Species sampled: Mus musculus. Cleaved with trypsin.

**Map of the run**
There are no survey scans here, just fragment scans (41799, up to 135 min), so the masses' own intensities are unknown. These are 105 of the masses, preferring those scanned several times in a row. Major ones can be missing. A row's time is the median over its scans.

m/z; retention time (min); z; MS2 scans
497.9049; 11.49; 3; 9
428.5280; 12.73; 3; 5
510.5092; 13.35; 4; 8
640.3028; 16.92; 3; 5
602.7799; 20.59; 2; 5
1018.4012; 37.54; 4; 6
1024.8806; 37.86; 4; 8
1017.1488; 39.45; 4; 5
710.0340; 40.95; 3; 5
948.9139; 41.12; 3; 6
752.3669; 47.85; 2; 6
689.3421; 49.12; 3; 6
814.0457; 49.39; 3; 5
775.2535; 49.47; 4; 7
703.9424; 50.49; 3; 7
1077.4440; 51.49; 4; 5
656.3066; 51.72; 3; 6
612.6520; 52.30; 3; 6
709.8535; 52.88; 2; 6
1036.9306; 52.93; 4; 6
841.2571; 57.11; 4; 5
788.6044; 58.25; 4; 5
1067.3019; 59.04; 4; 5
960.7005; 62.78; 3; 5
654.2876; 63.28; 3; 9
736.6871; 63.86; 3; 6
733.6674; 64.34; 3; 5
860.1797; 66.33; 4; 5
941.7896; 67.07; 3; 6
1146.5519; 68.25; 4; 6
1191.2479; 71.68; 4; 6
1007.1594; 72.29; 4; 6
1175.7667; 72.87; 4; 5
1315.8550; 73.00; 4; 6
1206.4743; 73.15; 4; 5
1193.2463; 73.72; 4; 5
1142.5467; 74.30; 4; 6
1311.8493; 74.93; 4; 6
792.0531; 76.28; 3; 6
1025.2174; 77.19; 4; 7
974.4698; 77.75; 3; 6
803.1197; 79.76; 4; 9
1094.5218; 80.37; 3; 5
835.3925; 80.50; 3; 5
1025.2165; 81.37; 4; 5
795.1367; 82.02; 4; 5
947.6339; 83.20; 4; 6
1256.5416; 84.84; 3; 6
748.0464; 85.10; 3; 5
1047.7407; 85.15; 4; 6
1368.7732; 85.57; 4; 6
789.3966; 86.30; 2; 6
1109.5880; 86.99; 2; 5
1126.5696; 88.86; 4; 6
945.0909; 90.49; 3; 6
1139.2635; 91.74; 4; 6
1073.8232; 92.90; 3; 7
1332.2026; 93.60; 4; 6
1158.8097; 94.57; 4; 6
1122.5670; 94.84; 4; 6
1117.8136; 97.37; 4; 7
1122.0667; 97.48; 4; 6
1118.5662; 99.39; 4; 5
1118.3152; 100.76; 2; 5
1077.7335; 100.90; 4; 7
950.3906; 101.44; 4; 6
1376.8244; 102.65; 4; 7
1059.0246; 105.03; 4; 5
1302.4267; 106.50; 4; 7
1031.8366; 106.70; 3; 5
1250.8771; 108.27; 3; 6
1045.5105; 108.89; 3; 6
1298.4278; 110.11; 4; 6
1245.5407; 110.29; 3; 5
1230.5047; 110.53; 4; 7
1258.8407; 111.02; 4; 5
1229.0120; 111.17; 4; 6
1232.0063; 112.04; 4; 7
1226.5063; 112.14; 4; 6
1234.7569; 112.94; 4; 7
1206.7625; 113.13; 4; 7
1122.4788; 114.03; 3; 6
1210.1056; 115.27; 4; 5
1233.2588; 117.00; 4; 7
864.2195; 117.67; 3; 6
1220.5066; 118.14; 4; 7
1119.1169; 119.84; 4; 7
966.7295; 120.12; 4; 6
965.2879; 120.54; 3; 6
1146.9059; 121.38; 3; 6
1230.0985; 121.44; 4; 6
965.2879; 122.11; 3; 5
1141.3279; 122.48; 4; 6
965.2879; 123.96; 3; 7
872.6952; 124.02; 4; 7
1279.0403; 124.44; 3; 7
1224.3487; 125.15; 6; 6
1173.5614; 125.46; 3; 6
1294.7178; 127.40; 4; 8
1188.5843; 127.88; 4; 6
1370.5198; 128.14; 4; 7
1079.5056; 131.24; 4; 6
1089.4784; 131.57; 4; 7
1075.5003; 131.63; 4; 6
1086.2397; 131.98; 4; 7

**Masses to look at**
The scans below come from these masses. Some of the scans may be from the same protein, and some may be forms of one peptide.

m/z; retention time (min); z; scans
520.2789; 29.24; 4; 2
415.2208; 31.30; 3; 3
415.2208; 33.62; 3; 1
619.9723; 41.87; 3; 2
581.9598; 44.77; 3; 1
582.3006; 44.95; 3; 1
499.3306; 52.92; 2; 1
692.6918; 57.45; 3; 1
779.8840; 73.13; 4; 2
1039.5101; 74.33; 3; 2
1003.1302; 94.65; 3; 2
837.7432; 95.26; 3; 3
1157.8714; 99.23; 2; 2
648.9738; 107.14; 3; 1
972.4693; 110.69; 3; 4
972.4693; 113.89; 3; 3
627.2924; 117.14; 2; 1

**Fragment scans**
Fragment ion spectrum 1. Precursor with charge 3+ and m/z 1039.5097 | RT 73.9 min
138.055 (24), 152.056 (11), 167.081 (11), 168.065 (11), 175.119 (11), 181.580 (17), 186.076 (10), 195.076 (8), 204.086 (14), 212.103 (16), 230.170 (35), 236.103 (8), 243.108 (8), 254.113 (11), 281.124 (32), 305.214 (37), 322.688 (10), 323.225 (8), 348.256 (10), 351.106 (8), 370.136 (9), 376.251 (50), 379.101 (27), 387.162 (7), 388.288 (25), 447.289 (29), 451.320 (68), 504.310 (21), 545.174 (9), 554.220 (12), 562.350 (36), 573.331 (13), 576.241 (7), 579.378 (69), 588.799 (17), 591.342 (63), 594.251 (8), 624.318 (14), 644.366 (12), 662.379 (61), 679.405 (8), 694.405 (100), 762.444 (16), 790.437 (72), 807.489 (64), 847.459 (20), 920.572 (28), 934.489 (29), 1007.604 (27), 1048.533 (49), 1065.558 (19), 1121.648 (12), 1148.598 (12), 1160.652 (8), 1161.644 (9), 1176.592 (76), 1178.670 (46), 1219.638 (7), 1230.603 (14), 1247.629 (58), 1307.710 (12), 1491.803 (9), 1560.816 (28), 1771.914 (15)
Ranking:
1. (+304.21)-AAGSAQGSNQAPNS(+79.97)PSEGNSLLDQK(+304.21) - very likely, 90%
2. (+304.21)-AAGSAQGSNQAPNSPS(+79.97)EGNSLLDQK(+304.21) - long shot, 10%
Source protein: Cingulin-like protein 1 (Cgnl1, Q6AW69)
Peak assignments for the first candidate: 451.320 [y1], 579.378 [y2], 694.405 [y3], 807.489 [y4], 920.572 [y5], 1007.604 [y6], 1121.648 [y7], 1178.670 [y8], 1307.710 [y9], 1491.803 [y11], 376.251 [b1], 447.289 [b2], 504.310 [b3], 591.342 [b4], 662.379 [b5], 790.437 [b6], 847.459 [b7], 934.489 [b8], 1048.533 [b9], 1176.592 [b10], 1247.629 [b11], 562.350 [y2-NH3], 1160.652 [y8-H2O], 1161.644 [y8-NH3], 1560.816 [y12-H3PO4], 1771.914 [y14-H3PO4], 573.331 [b4-H2O], 644.366 [b5-H2O], 1230.603 [b11-NH3], 348.256 [a1], 762.444 [a6], 1148.598 [a10], 1219.638 [a11], 212.103 [internal PN], 243.108 [internal NQ], 379.101 [internal PNS(+79.97)], 387.162 [internal QGSN], 305.214 [intact tag]

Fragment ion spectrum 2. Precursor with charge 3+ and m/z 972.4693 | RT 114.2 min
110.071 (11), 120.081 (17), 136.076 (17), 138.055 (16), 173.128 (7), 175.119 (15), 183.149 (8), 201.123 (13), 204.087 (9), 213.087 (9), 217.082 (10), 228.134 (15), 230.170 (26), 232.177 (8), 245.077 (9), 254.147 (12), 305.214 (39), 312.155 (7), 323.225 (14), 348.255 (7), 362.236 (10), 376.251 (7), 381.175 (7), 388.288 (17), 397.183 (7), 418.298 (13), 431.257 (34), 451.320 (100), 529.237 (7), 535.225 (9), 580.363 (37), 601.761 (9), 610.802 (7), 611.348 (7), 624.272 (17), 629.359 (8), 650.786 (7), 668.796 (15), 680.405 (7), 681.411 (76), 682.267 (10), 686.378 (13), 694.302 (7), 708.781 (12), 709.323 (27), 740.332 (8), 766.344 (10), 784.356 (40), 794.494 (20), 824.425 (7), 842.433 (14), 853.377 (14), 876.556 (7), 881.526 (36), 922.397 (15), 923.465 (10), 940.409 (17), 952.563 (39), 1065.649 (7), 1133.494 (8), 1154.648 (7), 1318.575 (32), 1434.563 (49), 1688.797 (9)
Ranking:
1. (+304.21)-GS(+79.97)PTGSS(+79.97)PNNASELSLASLTEK(+304.21) - likely, 70%
2. (+304.21)-GS(+79.97)PTGS(+79.97)SPNNASELSLASLTEK(+304.21) - long shot, 25%
Source protein: Cytospin-B (Specc1, Q5SXY1)
Peak assignments for the first candidate: 451.320 [y1], 580.363 [y2], 681.411 [y3], 794.494 [y4], 881.526 [y5], 952.563 [y6], 1065.649 [y7], 362.236 [b1], 529.237 [b2], 784.356 [b5], 1434.563 [b11], 431.257 [b2-H3PO4], 629.359 [b4-H3PO4], 709.323 [b4-H2O], 686.378 [b5-H3PO4], 766.344 [b5-H2O], 853.377 [b6-H2O], 940.409 [b7-H3PO4], 173.128 [internal LS-CO], 201.123 [internal LS], 217.082 [internal SE], 397.183 [internal PNNA], 305.214 [intact tag]

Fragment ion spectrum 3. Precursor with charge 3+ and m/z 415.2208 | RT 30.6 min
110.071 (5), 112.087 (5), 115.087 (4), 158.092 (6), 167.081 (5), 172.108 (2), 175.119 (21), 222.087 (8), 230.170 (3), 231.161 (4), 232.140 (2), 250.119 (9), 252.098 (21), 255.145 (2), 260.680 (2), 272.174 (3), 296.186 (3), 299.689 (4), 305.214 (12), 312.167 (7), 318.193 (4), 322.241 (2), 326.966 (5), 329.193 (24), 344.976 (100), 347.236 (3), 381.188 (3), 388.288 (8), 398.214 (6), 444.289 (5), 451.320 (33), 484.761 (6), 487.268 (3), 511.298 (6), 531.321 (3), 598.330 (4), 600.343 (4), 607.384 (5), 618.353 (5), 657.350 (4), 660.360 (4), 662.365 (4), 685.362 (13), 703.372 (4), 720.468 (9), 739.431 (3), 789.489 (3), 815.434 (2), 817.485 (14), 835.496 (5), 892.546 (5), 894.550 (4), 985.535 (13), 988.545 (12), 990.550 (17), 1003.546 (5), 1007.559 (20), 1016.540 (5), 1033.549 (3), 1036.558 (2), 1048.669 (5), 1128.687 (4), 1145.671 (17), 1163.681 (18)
Ranking:
1. (+304.21)-RSSLS(+79.97)PGR - very likely, 95%
Source protein: Probable ATP-dependent RNA helicase DDX23 (Ddx23, D3Z0M9)
Peak assignments: 175.119 [y1], 232.140 [y2], 329.193 [y3], 231.161 [b1^2], 318.193 [b3^2], 158.092 [y1-NH3], 312.167 [y3-NH3], 398.214 [y4-H3PO4], 511.298 [y5-H3PO4], 598.330 [y6-H3PO4], 685.362 [y7-H3PO4], 531.321 [b2-NH3], 618.353 [b3-NH3], 817.485 [b5-H3PO4], 607.384 [a3], 112.087 [R-NH3 immonium], 305.214 [intact tag]

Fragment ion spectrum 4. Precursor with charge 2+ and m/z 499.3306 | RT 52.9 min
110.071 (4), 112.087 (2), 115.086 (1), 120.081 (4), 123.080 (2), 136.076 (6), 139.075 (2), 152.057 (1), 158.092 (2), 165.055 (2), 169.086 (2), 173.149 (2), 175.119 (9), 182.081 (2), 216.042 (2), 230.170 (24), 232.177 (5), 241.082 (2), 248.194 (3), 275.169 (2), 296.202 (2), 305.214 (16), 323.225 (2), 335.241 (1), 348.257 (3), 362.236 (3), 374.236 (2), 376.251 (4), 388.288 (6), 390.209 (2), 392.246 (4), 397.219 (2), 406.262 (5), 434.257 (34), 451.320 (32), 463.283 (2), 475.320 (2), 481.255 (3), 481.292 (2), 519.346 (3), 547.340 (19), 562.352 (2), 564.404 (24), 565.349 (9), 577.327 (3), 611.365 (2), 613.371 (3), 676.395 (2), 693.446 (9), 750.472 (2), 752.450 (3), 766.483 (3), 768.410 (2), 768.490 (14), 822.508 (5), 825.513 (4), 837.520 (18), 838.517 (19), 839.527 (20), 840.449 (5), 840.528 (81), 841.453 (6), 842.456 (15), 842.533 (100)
Ranking: none found

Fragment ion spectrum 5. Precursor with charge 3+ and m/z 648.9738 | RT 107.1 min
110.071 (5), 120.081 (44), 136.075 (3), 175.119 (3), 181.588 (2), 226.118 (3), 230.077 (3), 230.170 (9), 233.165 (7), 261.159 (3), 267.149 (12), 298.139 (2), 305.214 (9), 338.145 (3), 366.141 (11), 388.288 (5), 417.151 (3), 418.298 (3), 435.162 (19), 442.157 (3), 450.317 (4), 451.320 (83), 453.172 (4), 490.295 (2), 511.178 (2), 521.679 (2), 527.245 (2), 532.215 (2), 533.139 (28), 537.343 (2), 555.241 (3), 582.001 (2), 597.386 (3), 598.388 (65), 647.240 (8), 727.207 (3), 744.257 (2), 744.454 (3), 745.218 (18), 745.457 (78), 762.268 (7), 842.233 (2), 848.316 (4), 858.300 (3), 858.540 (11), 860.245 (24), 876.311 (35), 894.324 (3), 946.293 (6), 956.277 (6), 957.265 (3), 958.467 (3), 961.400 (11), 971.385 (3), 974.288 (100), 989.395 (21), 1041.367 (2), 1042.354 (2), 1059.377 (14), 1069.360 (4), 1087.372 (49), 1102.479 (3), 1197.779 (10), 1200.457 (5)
Ranking:
1. (+42.01)-GEHS(+79.97)PDDNIIFFK(+304.21) - near certain, 99%
Source protein: Metal regulatory transcription factor 1 (Mtf1, Q07243)
Peak assignments: 451.320 [y1], 598.388 [y2], 745.457 [y3], 858.540 [y4], 366.141 [b3], 533.139 [b4], 745.218 [b6], 860.245 [b7], 974.288 [b8], 1087.372 [b9], 1200.457 [b10], 435.162 [b4-H3PO4], 532.215 [b5-H3PO4], 647.240 [b6-H3PO4], 727.207 [b6-H2O], 762.268 [b7-H3PO4], 842.233 [b7-H2O], 876.311 [b8-H3PO4], 956.277 [b8-H2O], 957.265 [b8-NH3], 989.395 [b9-H3PO4], 1069.360 [b9-H2O], 1102.479 [b10-H3PO4], 338.145 [a3], 946.293 [a8], 1059.377 [a9], 230.077 [internal DN], 233.165 [internal IF-CO], 261.159 [internal IF], 442.157 [internal PDDN], 555.241 [internal PDDNI], 110.071 [H immonium], 120.081 [F immonium], 305.214 [intact tag]

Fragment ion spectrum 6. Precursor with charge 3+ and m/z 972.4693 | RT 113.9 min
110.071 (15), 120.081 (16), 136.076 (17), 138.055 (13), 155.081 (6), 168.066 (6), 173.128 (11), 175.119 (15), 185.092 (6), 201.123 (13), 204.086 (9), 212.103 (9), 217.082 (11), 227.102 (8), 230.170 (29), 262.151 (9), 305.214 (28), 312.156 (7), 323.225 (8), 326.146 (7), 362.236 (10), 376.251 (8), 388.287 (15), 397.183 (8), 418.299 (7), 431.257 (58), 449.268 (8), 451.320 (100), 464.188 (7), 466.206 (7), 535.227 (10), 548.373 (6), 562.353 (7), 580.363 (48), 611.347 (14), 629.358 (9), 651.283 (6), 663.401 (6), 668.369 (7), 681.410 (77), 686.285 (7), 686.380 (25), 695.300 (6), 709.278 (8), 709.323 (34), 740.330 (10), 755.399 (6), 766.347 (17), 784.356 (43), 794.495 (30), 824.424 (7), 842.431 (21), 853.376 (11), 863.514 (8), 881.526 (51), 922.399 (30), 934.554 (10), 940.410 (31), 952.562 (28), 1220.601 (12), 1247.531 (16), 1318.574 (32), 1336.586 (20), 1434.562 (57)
Ranking:
1. (+304.21)-GS(+79.97)PTGSS(+79.97)PNNASELSLASLTEK(+304.21) - likely, 75%
2. (+304.21)-GS(+79.97)PTGS(+79.97)SPNNASELSLASLTEK(+304.21) - long shot, 20%
Source protein: Cytospin-B (Specc1, Q5SXY1)
Peak assignments for the first candidate: 451.320 [y1], 580.363 [y2], 681.410 [y3], 794.495 [y4], 881.526 [y5], 952.562 [y6], 362.236 [b1], 784.356 [b5], 1434.562 [b11], 562.353 [y2-H2O], 663.401 [y3-H2O], 863.514 [y5-H2O], 934.554 [y6-H2O], 431.257 [b2-H3PO4], 629.358 [b4-H3PO4], 709.323 [b4-H2O], 686.380 [b5-H3PO4], 766.347 [b5-H2O], 853.376 [b6-H2O], 940.410 [b7-H3PO4], 1336.586 [b11-H3PO4], 173.128 [internal LS-CO], 201.123 [internal LS], 212.103 [internal PN], 217.082 [internal SE], 326.146 [internal PNN], 397.183 [internal PNNA], 305.214 [intact tag]

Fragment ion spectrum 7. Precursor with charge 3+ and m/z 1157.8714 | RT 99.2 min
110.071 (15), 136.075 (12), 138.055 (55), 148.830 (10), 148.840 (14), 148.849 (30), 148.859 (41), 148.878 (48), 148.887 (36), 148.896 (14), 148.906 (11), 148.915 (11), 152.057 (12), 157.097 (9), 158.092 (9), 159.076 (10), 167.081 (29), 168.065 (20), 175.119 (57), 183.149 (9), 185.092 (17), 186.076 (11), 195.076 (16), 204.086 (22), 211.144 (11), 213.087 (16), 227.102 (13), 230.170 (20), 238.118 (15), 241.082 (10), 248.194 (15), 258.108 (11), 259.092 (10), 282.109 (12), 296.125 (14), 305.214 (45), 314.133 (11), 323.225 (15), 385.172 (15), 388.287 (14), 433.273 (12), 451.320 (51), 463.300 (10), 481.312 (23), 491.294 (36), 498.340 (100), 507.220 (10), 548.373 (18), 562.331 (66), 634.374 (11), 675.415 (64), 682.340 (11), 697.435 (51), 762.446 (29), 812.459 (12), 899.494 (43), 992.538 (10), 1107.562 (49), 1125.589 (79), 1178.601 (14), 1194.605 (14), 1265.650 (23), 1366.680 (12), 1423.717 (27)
Ranking:
1. (+304.21)-WALSTEDANASDPSAEGTAS(+79.97)PESDAQPLIR isolated at M+1 - near certain, 99%
Source protein: Cytospin-B (Specc1, Q5SXY1)
Peak assignments: 175.119 [y1], 498.340 [y4], 697.435 [y6], 812.459 [y7], 899.494 [y8], 1125.589 [y10], 491.294 [b1], 562.331 [b2], 675.415 [b3], 762.446 [b4], 992.538 [b6], 1107.562 [b7], 1178.601 [b8], 158.092 [y1-NH3], 481.312 [y4-NH3], 1194.605 [y11-H3PO4], 1265.650 [y12-H3PO4], 1423.717 [y14-H3PO4], 463.300 [a1], 157.097 [internal PS-CO], 159.076 [internal AS], 167.081 [internal PS-H2O], 183.149 [internal PL-CO], 185.092 [internal PS], 211.144 [internal PL], 213.087 [internal DP], 227.102 [internal PE], 258.108 [internal AEG], 296.125 [internal PES-H2O], 314.133 [internal PES], 385.172 [internal PSAE], 305.214 [intact tag]

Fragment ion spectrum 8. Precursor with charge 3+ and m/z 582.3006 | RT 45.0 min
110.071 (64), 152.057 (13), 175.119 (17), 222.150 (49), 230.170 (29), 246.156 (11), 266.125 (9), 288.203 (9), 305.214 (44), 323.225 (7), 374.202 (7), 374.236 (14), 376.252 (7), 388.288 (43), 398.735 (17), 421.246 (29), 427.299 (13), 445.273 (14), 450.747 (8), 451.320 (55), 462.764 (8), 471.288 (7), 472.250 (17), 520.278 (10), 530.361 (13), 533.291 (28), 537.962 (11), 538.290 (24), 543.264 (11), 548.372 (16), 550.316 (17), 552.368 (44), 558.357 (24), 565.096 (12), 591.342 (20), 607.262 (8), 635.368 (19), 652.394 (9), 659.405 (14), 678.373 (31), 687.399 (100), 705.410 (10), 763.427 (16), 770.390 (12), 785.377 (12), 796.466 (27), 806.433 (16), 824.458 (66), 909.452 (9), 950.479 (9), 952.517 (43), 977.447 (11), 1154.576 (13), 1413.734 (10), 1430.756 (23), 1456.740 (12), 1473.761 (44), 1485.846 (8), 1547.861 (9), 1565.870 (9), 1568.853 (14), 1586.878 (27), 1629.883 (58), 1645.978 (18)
Ranking: no reliable match

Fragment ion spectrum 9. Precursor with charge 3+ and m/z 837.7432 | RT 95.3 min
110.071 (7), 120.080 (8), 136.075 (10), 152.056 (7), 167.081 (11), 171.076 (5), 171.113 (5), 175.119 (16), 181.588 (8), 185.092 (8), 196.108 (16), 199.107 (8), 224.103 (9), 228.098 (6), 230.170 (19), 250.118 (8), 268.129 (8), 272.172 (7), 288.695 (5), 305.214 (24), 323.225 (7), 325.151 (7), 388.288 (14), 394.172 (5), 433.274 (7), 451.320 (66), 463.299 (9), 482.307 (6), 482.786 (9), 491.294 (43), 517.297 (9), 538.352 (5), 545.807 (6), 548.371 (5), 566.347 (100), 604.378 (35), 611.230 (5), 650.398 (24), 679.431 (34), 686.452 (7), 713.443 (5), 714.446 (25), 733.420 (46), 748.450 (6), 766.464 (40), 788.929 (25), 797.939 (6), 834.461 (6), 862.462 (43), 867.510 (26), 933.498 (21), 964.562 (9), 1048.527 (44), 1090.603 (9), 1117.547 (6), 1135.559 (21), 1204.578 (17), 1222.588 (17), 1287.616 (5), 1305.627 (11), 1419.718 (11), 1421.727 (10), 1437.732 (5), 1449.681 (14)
Ranking:
1. (+304.21)-WLEEADSSTGS(+79.97)PTSIDK(+304.21) - near certain, 98%
Source protein: POU domain, class 3, transcription factor 3 (Pou3f3, P31361) (or a close relative)
Peak assignments: 451.320 [y1], 566.347 [y2], 679.431 [y3], 766.464 [y4], 867.510 [y5], 964.562 [y6], 482.786 [y6^2], 491.294 [b1], 604.378 [b2], 733.420 [b3], 862.462 [b4], 933.498 [b5], 1048.527 [b6], 1135.559 [b7], 1222.588 [b8], 748.450 [y4-H2O], 517.297 [y7-H3PO4^2], 1090.603 [y8-H3PO4], 545.807 [y8-H3PO4^2], 1117.547 [b7-H2O], 1204.578 [b8-H2O], 1305.627 [b9-H2O], 1449.681 [b11-H3PO4], 463.299 [a1], 171.113 [internal PT-CO], 199.107 [internal PT], 305.214 [intact tag]

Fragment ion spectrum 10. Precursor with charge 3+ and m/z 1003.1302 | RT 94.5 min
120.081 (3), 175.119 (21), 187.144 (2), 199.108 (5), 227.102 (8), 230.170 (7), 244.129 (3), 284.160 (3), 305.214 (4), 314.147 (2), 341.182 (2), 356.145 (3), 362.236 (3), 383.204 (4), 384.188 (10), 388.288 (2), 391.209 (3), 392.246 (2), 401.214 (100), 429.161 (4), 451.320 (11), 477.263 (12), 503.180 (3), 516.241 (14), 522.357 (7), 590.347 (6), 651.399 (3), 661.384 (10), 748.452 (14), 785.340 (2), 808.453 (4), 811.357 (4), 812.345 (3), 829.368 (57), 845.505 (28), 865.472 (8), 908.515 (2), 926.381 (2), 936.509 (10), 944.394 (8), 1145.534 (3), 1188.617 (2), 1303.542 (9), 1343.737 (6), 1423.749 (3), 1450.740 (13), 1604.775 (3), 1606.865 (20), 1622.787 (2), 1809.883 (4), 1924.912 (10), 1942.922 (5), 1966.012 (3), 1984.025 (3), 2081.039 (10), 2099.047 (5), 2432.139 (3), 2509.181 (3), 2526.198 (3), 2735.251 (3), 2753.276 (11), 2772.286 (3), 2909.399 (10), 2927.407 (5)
Ranking:
1. (+304.21)-GDLAFGAPGPRPPS(+79.97)PFDDPTDDPER - near certain, 99%
Source protein: Mediator of RNA polymerase II transcription subunit 12 (Med12, A2AGH6)
Peak assignments: 175.119 [y1], 401.214 [y3], 516.241 [y4], 829.368 [y7], 944.394 [y8], 1303.542 [y11], 362.236 [b1], 477.263 [b2], 590.347 [b3], 661.384 [b4], 808.453 [b5], 865.472 [b6], 936.509 [b7], 1343.737 [b11], 383.204 [y3-H2O], 384.188 [y3-NH3], 811.357 [y7-H2O], 812.345 [y7-NH3], 926.381 [y8-H2O], 1606.865 [b14-H3PO4], 1966.012 [b17-H3PO4], 2081.039 [b18-H3PO4], 2509.181 [b22-H3PO4], 908.515 [a7], 199.108 [internal PT], 227.102 [internal PE], 429.161 [internal DDPT], 120.081 [F immonium], 305.214 [intact tag]

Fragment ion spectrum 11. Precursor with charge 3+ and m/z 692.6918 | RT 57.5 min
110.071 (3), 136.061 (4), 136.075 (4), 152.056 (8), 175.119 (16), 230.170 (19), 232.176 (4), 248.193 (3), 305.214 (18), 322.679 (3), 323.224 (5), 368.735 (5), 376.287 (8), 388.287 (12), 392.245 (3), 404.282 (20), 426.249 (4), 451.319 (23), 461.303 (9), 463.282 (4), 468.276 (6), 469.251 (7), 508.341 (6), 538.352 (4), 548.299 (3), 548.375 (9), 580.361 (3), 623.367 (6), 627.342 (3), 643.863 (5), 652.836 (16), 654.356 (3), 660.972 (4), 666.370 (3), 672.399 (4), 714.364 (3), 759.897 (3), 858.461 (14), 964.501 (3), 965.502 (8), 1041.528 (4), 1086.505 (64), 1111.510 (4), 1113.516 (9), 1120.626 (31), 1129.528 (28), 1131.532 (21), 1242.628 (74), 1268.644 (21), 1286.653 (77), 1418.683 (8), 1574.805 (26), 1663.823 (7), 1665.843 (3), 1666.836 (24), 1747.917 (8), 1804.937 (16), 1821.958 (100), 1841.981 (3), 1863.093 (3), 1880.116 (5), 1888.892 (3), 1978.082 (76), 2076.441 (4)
Ranking:
1. (+304.21)-VGPNADSLS(+79.97)DREK(+304.21) - likely, 70%
2. (+304.21)-VGPNADS(+79.97)LSDREK(+304.21) - long shot, 25%
Source protein: Breast cancer type 1 susceptibility protein homolog (Brca1, P48754)
Peak assignments for the first candidate: 451.319 [y1], 580.361 [y2], 368.735 [y3^2], 426.249 [y4^2], 404.282 [b1], 461.303 [b2], 672.399 [b4], 858.461 [b6], 1120.626 [y7-H3PO4], 1574.805 [y12-H3PO4], 1242.628 [b10-H3PO4], 376.287 [a1], 305.214 [intact tag]

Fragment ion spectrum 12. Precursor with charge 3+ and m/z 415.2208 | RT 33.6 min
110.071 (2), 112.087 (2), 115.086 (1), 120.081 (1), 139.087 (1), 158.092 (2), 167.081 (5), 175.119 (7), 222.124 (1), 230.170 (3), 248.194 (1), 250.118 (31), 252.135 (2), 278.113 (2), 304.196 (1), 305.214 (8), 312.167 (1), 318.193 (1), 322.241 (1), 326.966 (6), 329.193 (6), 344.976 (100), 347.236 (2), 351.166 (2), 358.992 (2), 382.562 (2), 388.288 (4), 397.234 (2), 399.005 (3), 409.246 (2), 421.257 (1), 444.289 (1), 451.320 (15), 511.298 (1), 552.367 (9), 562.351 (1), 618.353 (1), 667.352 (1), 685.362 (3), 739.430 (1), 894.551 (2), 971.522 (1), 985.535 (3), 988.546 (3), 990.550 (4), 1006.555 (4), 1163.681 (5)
The same precursor as scan 3, but 3 min later. The peaks in common include that scan's b3^2, y1 and y3.
Ranking:
1. (+304.21)-RSSLS(+79.97)PGR - very likely, 90%
Source protein: Probable ATP-dependent RNA helicase DDX23 (Ddx23, D3Z0M9)
Peak assignments: 175.119 [y1], 329.193 [y3], 318.193 [b3^2], 158.092 [y1-NH3], 312.167 [y3-NH3], 511.298 [y5-H3PO4], 685.362 [y7-H3PO4], 618.353 [b3-NH3], 409.246 [b5-H3PO4^2], 382.562 [p-H3PO4^3], 112.087 [R-NH3 immonium], 305.214 [intact tag]

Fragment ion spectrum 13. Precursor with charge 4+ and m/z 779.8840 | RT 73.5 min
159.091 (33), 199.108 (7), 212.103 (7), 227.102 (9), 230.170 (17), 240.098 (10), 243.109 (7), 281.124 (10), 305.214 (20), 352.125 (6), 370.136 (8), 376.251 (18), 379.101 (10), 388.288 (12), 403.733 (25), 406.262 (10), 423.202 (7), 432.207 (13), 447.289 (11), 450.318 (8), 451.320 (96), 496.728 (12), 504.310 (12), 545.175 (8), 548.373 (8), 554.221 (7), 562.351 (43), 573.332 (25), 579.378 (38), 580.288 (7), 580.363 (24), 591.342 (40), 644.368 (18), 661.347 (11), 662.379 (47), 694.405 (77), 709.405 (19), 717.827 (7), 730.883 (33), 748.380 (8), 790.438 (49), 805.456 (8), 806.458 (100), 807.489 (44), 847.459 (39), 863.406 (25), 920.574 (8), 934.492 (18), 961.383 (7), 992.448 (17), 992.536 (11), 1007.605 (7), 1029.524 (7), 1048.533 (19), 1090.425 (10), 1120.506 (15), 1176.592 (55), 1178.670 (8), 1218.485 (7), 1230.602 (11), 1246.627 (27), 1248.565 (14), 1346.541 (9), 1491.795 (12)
The same neutral mass as scan 1, in a different charge state and at about the same time. The peaks in common include that scan's y1, y2, y3, y4, y5, y6, y8 and y11.
Ranking:
1. (+304.21)-AAGSAQGSNQAPNS(+79.97)PSEGNSLLDQK(+304.21) - very likely, 95%
Source protein: Cingulin-like protein 1 (Cgnl1, Q6AW69)
Peak assignments: 451.320 [y1], 579.378 [y2], 694.405 [y3], 807.489 [y4], 920.574 [y5], 1007.605 [y6], 1178.670 [y8], 1491.795 [y11], 376.251 [b1], 447.289 [b2], 504.310 [b3], 591.342 [b4], 662.379 [b5], 790.438 [b6], 847.459 [b7], 934.492 [b8], 1048.533 [b9], 1176.592 [b10], 562.351 [y2-NH3], 573.332 [b4-H2O], 644.368 [b5-H2O], 1230.602 [b11-NH3], 212.103 [internal PN], 243.109 [internal NQ], 379.101 [internal PNS(+79.97)], 305.214 [intact tag]

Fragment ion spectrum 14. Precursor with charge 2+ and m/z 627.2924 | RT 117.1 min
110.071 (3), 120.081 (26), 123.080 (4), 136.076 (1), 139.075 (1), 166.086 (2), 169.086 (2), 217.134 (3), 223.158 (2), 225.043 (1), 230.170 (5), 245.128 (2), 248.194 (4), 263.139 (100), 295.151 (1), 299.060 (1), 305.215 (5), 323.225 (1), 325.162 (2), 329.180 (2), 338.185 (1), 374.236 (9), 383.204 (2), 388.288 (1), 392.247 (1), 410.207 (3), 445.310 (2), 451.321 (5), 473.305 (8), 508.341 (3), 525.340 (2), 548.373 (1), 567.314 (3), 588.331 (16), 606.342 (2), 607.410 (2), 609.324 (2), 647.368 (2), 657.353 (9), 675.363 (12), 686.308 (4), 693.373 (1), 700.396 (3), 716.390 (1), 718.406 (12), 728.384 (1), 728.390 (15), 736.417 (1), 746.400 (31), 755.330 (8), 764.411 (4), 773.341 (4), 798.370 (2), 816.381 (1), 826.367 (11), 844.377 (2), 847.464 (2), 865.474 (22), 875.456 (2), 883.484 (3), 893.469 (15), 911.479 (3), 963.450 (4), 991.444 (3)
Ranking:
1. (+304.21)-S(+79.97)VDSAFPF - near certain, 99%
Source protein: Cingulin-like protein 1 (Cgnl1, Q6AW69)
Peak assignments: 166.086 [y1], 263.139 [y2], 410.207 [y3], 686.308 [b3], 773.341 [b4], 844.377 [b5], 991.444 [b6], 245.128 [y2-H2O], 473.305 [b2-H3PO4], 588.331 [b3-H3PO4], 675.363 [b4-H3PO4], 755.330 [b4-H2O], 746.400 [b5-H3PO4], 826.367 [b5-H2O], 893.469 [b6-H3PO4], 816.381 [a5], 963.450 [a6], 120.081 [F immonium], 305.215 [intact tag]

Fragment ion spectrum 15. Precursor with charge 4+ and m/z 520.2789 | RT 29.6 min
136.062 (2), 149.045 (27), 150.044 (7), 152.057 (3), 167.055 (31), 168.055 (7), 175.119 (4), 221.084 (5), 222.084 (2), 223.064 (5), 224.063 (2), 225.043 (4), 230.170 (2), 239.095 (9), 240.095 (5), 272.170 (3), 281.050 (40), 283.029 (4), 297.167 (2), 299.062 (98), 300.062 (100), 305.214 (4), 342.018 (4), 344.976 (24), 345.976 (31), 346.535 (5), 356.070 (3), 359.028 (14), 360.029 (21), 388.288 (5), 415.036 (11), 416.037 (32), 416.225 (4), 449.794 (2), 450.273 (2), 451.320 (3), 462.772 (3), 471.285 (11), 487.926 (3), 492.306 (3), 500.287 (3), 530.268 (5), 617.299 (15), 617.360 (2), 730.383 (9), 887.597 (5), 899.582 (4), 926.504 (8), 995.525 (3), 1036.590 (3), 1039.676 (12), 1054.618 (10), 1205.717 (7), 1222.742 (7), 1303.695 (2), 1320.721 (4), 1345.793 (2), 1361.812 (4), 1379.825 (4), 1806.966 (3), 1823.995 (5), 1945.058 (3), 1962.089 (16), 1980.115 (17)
Ranking:
1. (+304.21)-RRPRDS(+79.97)PVLSNSGPR - very likely, 90%
Source protein: Endoplasmic reticulum transmembrane helix translocase (Atp13a1, Q9EPE9)
Peak assignments: 175.119 [y1], 272.170 [y2], 416.225 [y4], 530.268 [y5], 617.299 [y6], 730.383 [y7], 926.504 [y9], 995.525 [y10-H3PO4], 1054.618 [b6-H3PO4], 305.214 [intact tag]

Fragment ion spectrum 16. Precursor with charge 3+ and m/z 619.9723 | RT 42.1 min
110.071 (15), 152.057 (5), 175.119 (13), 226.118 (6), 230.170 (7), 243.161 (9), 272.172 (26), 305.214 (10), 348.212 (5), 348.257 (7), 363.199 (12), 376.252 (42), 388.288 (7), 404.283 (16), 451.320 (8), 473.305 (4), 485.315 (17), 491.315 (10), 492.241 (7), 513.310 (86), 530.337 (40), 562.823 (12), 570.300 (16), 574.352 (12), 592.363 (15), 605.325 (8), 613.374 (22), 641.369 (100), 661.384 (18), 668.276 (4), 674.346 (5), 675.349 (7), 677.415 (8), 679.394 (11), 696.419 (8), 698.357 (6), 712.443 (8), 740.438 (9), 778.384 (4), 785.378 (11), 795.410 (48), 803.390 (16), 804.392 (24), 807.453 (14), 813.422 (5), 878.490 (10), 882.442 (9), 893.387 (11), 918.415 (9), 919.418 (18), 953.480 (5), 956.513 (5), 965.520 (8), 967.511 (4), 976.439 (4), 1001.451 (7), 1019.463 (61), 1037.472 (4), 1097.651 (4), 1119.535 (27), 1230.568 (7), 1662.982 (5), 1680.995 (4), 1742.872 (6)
Ranking:
1. (+304.21)-VSTSQASPQSAAS(+79.97)PR - likely, 80%
2. (+304.21)-VSTSQASPQS(+79.97)AASPR - long shot, 20%
Source protein: RB1-inducible coiled-coil protein 1 (Rb1cc1, Q9ESK9)
Peak assignments for the first candidate: 175.119 [y1], 272.172 [y2], 668.276 [y6], 893.387 [y8], 404.283 [b1], 491.315 [b2], 592.363 [b3], 679.394 [b4], 807.453 [b5], 878.490 [b6], 965.520 [b7], 570.300 [y6-H3PO4], 698.357 [y7-H3PO4], 795.410 [y8-H3PO4], 882.442 [y9-H3PO4], 953.480 [y10-H3PO4], 473.305 [b2-H2O], 574.352 [b3-H2O], 661.384 [b4-H2O], 305.214 [intact tag]

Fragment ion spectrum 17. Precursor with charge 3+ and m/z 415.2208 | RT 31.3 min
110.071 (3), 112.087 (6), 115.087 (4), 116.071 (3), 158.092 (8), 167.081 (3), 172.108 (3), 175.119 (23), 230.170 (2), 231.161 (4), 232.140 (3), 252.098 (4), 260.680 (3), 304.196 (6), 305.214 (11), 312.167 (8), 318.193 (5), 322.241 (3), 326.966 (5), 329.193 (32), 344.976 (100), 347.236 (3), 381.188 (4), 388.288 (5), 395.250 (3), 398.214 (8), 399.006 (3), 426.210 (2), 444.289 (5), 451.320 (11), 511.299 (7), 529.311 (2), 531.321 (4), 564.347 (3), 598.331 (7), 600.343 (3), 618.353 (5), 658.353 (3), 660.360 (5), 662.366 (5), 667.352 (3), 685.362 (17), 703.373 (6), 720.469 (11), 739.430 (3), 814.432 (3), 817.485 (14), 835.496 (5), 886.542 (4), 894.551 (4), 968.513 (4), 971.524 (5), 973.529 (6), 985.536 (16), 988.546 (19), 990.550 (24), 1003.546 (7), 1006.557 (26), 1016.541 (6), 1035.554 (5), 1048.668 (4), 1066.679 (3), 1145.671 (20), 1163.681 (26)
Same precursor as scan 3. Shared peaks include that scan's b1^2, b3^2, y1, y2 and y3.
Ranking:
1. (+304.21)-RSSLS(+79.97)PGR - near certain, 99%
Source protein: Probable ATP-dependent RNA helicase DDX23 (Ddx23, D3Z0M9)
Peak assignments: 175.119 [y1], 232.140 [y2], 329.193 [y3], 231.161 [b1^2], 318.193 [b3^2], 158.092 [y1-NH3], 312.167 [y3-NH3], 398.214 [y4-H3PO4], 511.299 [y5-H3PO4], 598.331 [y6-H3PO4], 685.362 [y7-H3PO4], 531.321 [b2-NH3], 618.353 [b3-NH3], 817.485 [b5-H3PO4], 112.087 [R-NH3 immonium], 305.214 [intact tag]

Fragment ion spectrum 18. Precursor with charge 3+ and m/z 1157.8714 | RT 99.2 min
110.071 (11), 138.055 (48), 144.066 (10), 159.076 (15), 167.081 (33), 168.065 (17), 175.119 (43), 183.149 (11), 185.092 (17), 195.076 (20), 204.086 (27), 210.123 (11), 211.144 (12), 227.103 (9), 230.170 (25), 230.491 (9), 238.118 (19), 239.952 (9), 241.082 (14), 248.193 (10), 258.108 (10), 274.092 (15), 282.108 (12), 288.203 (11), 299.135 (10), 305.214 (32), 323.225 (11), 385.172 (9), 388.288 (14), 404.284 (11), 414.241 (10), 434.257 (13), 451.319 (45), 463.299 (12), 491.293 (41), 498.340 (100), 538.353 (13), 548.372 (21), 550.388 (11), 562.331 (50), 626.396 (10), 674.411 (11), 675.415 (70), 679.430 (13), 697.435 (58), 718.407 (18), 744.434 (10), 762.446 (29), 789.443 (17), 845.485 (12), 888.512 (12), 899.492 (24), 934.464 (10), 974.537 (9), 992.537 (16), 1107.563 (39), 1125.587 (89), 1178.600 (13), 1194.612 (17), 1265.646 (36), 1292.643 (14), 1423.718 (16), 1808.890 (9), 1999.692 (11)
Ranking:
1. (+304.21)-WALSTEDANASDPSAEGTAS(+79.97)PESDAQPLIR isolated at M+1 - near certain, 99%
Source protein: Cytospin-B (Specc1, Q5SXY1)
Peak assignments: 175.119 [y1], 288.203 [y2], 498.340 [y4], 626.396 [y5], 697.435 [y6], 899.492 [y8], 1125.587 [y10], 491.293 [b1], 562.331 [b2], 675.415 [b3], 762.446 [b4], 992.537 [b6], 1107.563 [b7], 1178.600 [b8], 1292.643 [b9], 1194.612 [y11-H3PO4], 1265.646 [y12-H3PO4], 1423.718 [y14-H3PO4], 744.434 [b4-H2O], 845.485 [b5-H2O], 463.299 [a1], 159.076 [internal AS], 167.081 [internal PS-H2O], 183.149 [internal PL-CO], 185.092 [internal PS], 211.144 [internal PL], 227.103 [internal PE], 258.108 [internal AEG], 385.172 [internal PSAE], 305.214 [intact tag]

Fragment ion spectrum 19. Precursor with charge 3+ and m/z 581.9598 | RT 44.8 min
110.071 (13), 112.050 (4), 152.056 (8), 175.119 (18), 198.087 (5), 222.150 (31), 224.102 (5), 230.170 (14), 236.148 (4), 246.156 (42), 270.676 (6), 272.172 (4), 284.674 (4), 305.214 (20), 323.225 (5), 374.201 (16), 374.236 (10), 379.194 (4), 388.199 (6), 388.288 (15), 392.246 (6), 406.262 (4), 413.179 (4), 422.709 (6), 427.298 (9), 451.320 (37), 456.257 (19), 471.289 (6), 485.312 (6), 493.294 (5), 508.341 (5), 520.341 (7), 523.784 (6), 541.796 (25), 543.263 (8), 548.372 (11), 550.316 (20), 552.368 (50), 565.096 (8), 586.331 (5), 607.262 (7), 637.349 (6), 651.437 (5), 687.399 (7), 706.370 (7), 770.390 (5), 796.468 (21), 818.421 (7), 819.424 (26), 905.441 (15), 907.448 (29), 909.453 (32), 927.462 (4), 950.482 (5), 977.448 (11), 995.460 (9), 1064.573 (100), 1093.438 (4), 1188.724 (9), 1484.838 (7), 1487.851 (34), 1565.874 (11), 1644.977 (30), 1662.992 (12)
Ranking:
1. (+304.21)-TSGSS(+79.97)SSDVTK(+304.21) - toss-up, 50%
2. (+304.21)-TSGSSS(+79.97)SDVTK(+304.21) - long shot, 25%
3. (+304.21)-TSGSSSS(+79.97)DVTK(+304.21) - long shot, 20%
Source protein: Cytospin-B (Specc1, Q5SXY1)
Peak assignments for the first candidate: 451.320 [y1], 552.368 [y2], 651.437 [y3], 406.262 [b1], 493.294 [b2], 550.316 [b3], 637.349 [b4], 1093.438 [b8], 706.370 [b5-H3PO4], 995.460 [b8-H3PO4], 305.214 [intact tag]

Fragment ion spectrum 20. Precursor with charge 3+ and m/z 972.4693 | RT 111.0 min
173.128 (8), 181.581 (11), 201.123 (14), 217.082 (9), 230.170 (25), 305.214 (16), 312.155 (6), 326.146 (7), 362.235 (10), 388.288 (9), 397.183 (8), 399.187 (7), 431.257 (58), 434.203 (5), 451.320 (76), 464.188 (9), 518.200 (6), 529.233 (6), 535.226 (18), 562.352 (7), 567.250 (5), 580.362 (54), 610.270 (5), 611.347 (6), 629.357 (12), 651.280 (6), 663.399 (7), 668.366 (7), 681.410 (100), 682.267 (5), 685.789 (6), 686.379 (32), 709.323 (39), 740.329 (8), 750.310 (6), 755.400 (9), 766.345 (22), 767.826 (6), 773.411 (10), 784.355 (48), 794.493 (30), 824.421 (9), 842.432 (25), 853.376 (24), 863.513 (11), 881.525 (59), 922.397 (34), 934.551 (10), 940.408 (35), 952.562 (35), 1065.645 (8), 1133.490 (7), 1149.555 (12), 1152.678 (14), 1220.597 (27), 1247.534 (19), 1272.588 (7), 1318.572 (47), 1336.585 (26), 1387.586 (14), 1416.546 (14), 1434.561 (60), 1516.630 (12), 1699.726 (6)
Ranking:
1. (+304.21)-GS(+79.97)PTGSS(+79.97)PNNASELSLASLTEK(+304.21) - near certain, 98%
Source protein: Cytospin-B (Specc1, Q5SXY1)
Peak assignments: 451.320 [y1], 580.362 [y2], 681.410 [y3], 794.493 [y4], 881.525 [y5], 952.562 [y6], 1065.645 [y7], 1152.678 [y8], 362.235 [b1], 529.233 [b2], 784.355 [b5], 1434.561 [b11], 562.352 [y2-H2O], 663.399 [y3-H2O], 863.513 [y5-H2O], 934.551 [y6-H2O], 431.257 [b2-H3PO4], 629.357 [b4-H3PO4], 709.323 [b4-H2O], 686.379 [b5-H3PO4], 766.345 [b5-H2O], 773.411 [b6-H3PO4], 853.376 [b6-H2O], 940.408 [b7-H3PO4], 1336.585 [b11-H3PO4], 1416.546 [b11-H2O], 173.128 [internal LS-CO], 201.123 [internal LS], 217.082 [internal SE], 326.146 [internal PNN], 397.183 [internal PNNA], 305.214 [intact tag]

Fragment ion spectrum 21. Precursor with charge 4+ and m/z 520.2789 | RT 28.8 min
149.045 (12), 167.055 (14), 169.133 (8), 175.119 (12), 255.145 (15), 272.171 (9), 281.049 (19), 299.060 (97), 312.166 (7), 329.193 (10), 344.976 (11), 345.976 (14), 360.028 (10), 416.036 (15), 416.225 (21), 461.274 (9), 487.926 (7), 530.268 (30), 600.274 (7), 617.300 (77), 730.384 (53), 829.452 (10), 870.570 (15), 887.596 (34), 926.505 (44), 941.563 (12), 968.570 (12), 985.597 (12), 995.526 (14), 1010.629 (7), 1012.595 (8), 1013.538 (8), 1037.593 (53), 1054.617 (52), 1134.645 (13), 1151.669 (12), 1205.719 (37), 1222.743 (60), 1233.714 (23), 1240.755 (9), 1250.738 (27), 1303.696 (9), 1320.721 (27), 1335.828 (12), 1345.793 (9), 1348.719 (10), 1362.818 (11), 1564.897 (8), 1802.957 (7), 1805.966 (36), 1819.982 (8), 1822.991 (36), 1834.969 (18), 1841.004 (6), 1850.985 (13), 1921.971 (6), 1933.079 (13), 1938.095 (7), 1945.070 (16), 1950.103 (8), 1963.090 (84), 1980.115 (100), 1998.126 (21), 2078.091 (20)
The same precursor as scan 15. Shared peaks include that scan's y1, y2, y4, y5, y6, y7 and y9.
Ranking:
1. (+304.21)-RRPRDS(+79.97)PVLSNSGPR - near certain, 99%
Source protein: Endoplasmic reticulum transmembrane helix translocase (Atp13a1, Q9EPE9)
Peak assignments: 175.119 [y1], 272.171 [y2], 329.193 [y3], 416.225 [y4], 530.268 [y5], 617.300 [y6], 730.384 [y7], 829.452 [y8], 926.505 [y9], 870.570 [b4], 985.597 [b5], 1348.719 [b8], 255.145 [y2-NH3], 312.166 [y3-NH3], 600.274 [y6-NH3], 995.526 [y10-H3PO4], 968.570 [b5-NH3], 1054.617 [b6-H3PO4], 1151.669 [b7-H3PO4], 1250.738 [b8-H3PO4], 1564.897 [b11-H3PO4], 1320.721 [a8], 2078.091 [p]

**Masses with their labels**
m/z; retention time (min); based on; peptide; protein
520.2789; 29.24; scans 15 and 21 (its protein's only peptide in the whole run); (+304.21)-RRPRDS(+79.97)PVLSNSGPR; Atp13a1 (rests on one peptide)
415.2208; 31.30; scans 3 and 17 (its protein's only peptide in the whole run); (+304.21)-RSSLS(+79.97)PGR; Ddx23 (rests on one peptide)
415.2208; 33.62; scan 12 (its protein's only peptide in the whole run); (+304.21)-RSSLS(+79.97)PGR; Ddx23 (rests on one peptide)
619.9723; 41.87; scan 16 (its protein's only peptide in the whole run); (+304.21)-VSTSQASPQSAAS(+79.97)PR (site uncertain); Rb1cc1 (rests on one peptide)
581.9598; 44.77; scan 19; (+304.21)-TSGSS(+79.97)SSDVTK(+304.21) (site uncertain); Specc1
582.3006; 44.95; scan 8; unassigned; -
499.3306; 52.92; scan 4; unassigned; -
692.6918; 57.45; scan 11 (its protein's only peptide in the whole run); (+304.21)-VGPNADSLS(+79.97)DREK(+304.21) (site uncertain); Brca1 (rests on one peptide)
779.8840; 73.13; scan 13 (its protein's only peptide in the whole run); (+304.21)-AAGSAQGSNQAPNS(+79.97)PSEGNSLLDQK(+304.21); Cgnl1 (rests on one peptide)
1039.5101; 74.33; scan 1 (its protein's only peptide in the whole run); (+304.21)-AAGSAQGSNQAPNS(+79.97)PSEGNSLLDQK(+304.21) (site uncertain); Cgnl1 (rests on one peptide)
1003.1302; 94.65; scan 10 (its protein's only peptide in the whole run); (+304.21)-GDLAFGAPGPRPPS(+79.97)PFDDPTDDPER; Med12 (rests on one peptide)
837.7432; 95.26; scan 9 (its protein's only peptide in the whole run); (+304.21)-WLEEADSSTGS(+79.97)PTSIDK(+304.21); Pou3f3 (or a close relative) (rests on one peptide)
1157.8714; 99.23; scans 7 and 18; (+304.21)-WALSTEDANASDPSAEGTAS(+79.97)PESDAQPLIR isolated at M+1; Specc1
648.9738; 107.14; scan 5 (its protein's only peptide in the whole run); (+42.01)-GEHS(+79.97)PDDNIIFFK(+304.21); Mtf1 (rests on one peptide)
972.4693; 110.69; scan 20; (+304.21)-GS(+79.97)PTGSS(+79.97)PNNASELSLASLTEK(+304.21); Specc1
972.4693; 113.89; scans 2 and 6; (+304.21)-GS(+79.97)PTGSS(+79.97)PNNASELSLASLTEK(+304.21) (site uncertain); Specc1
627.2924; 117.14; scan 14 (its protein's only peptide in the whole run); (+304.21)-S(+79.97)VDSAFPF; Cgnl1 (rests on one peptide)

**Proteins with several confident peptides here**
- Scans 1, 13 and 14: 2 peptides of Cingulin-like protein 1 (Cgnl1, Q6AW69). These scans cover residues 389-396 and 588-612 of its 1297 residues.
- Scans 2, 6, 7, 18, 19 and 20: 3 peptides of Cytospin-B (Specc1, Q5SXY1). These scans cover residues 197-226, 310-320 and 354-375 of its 1067 residues.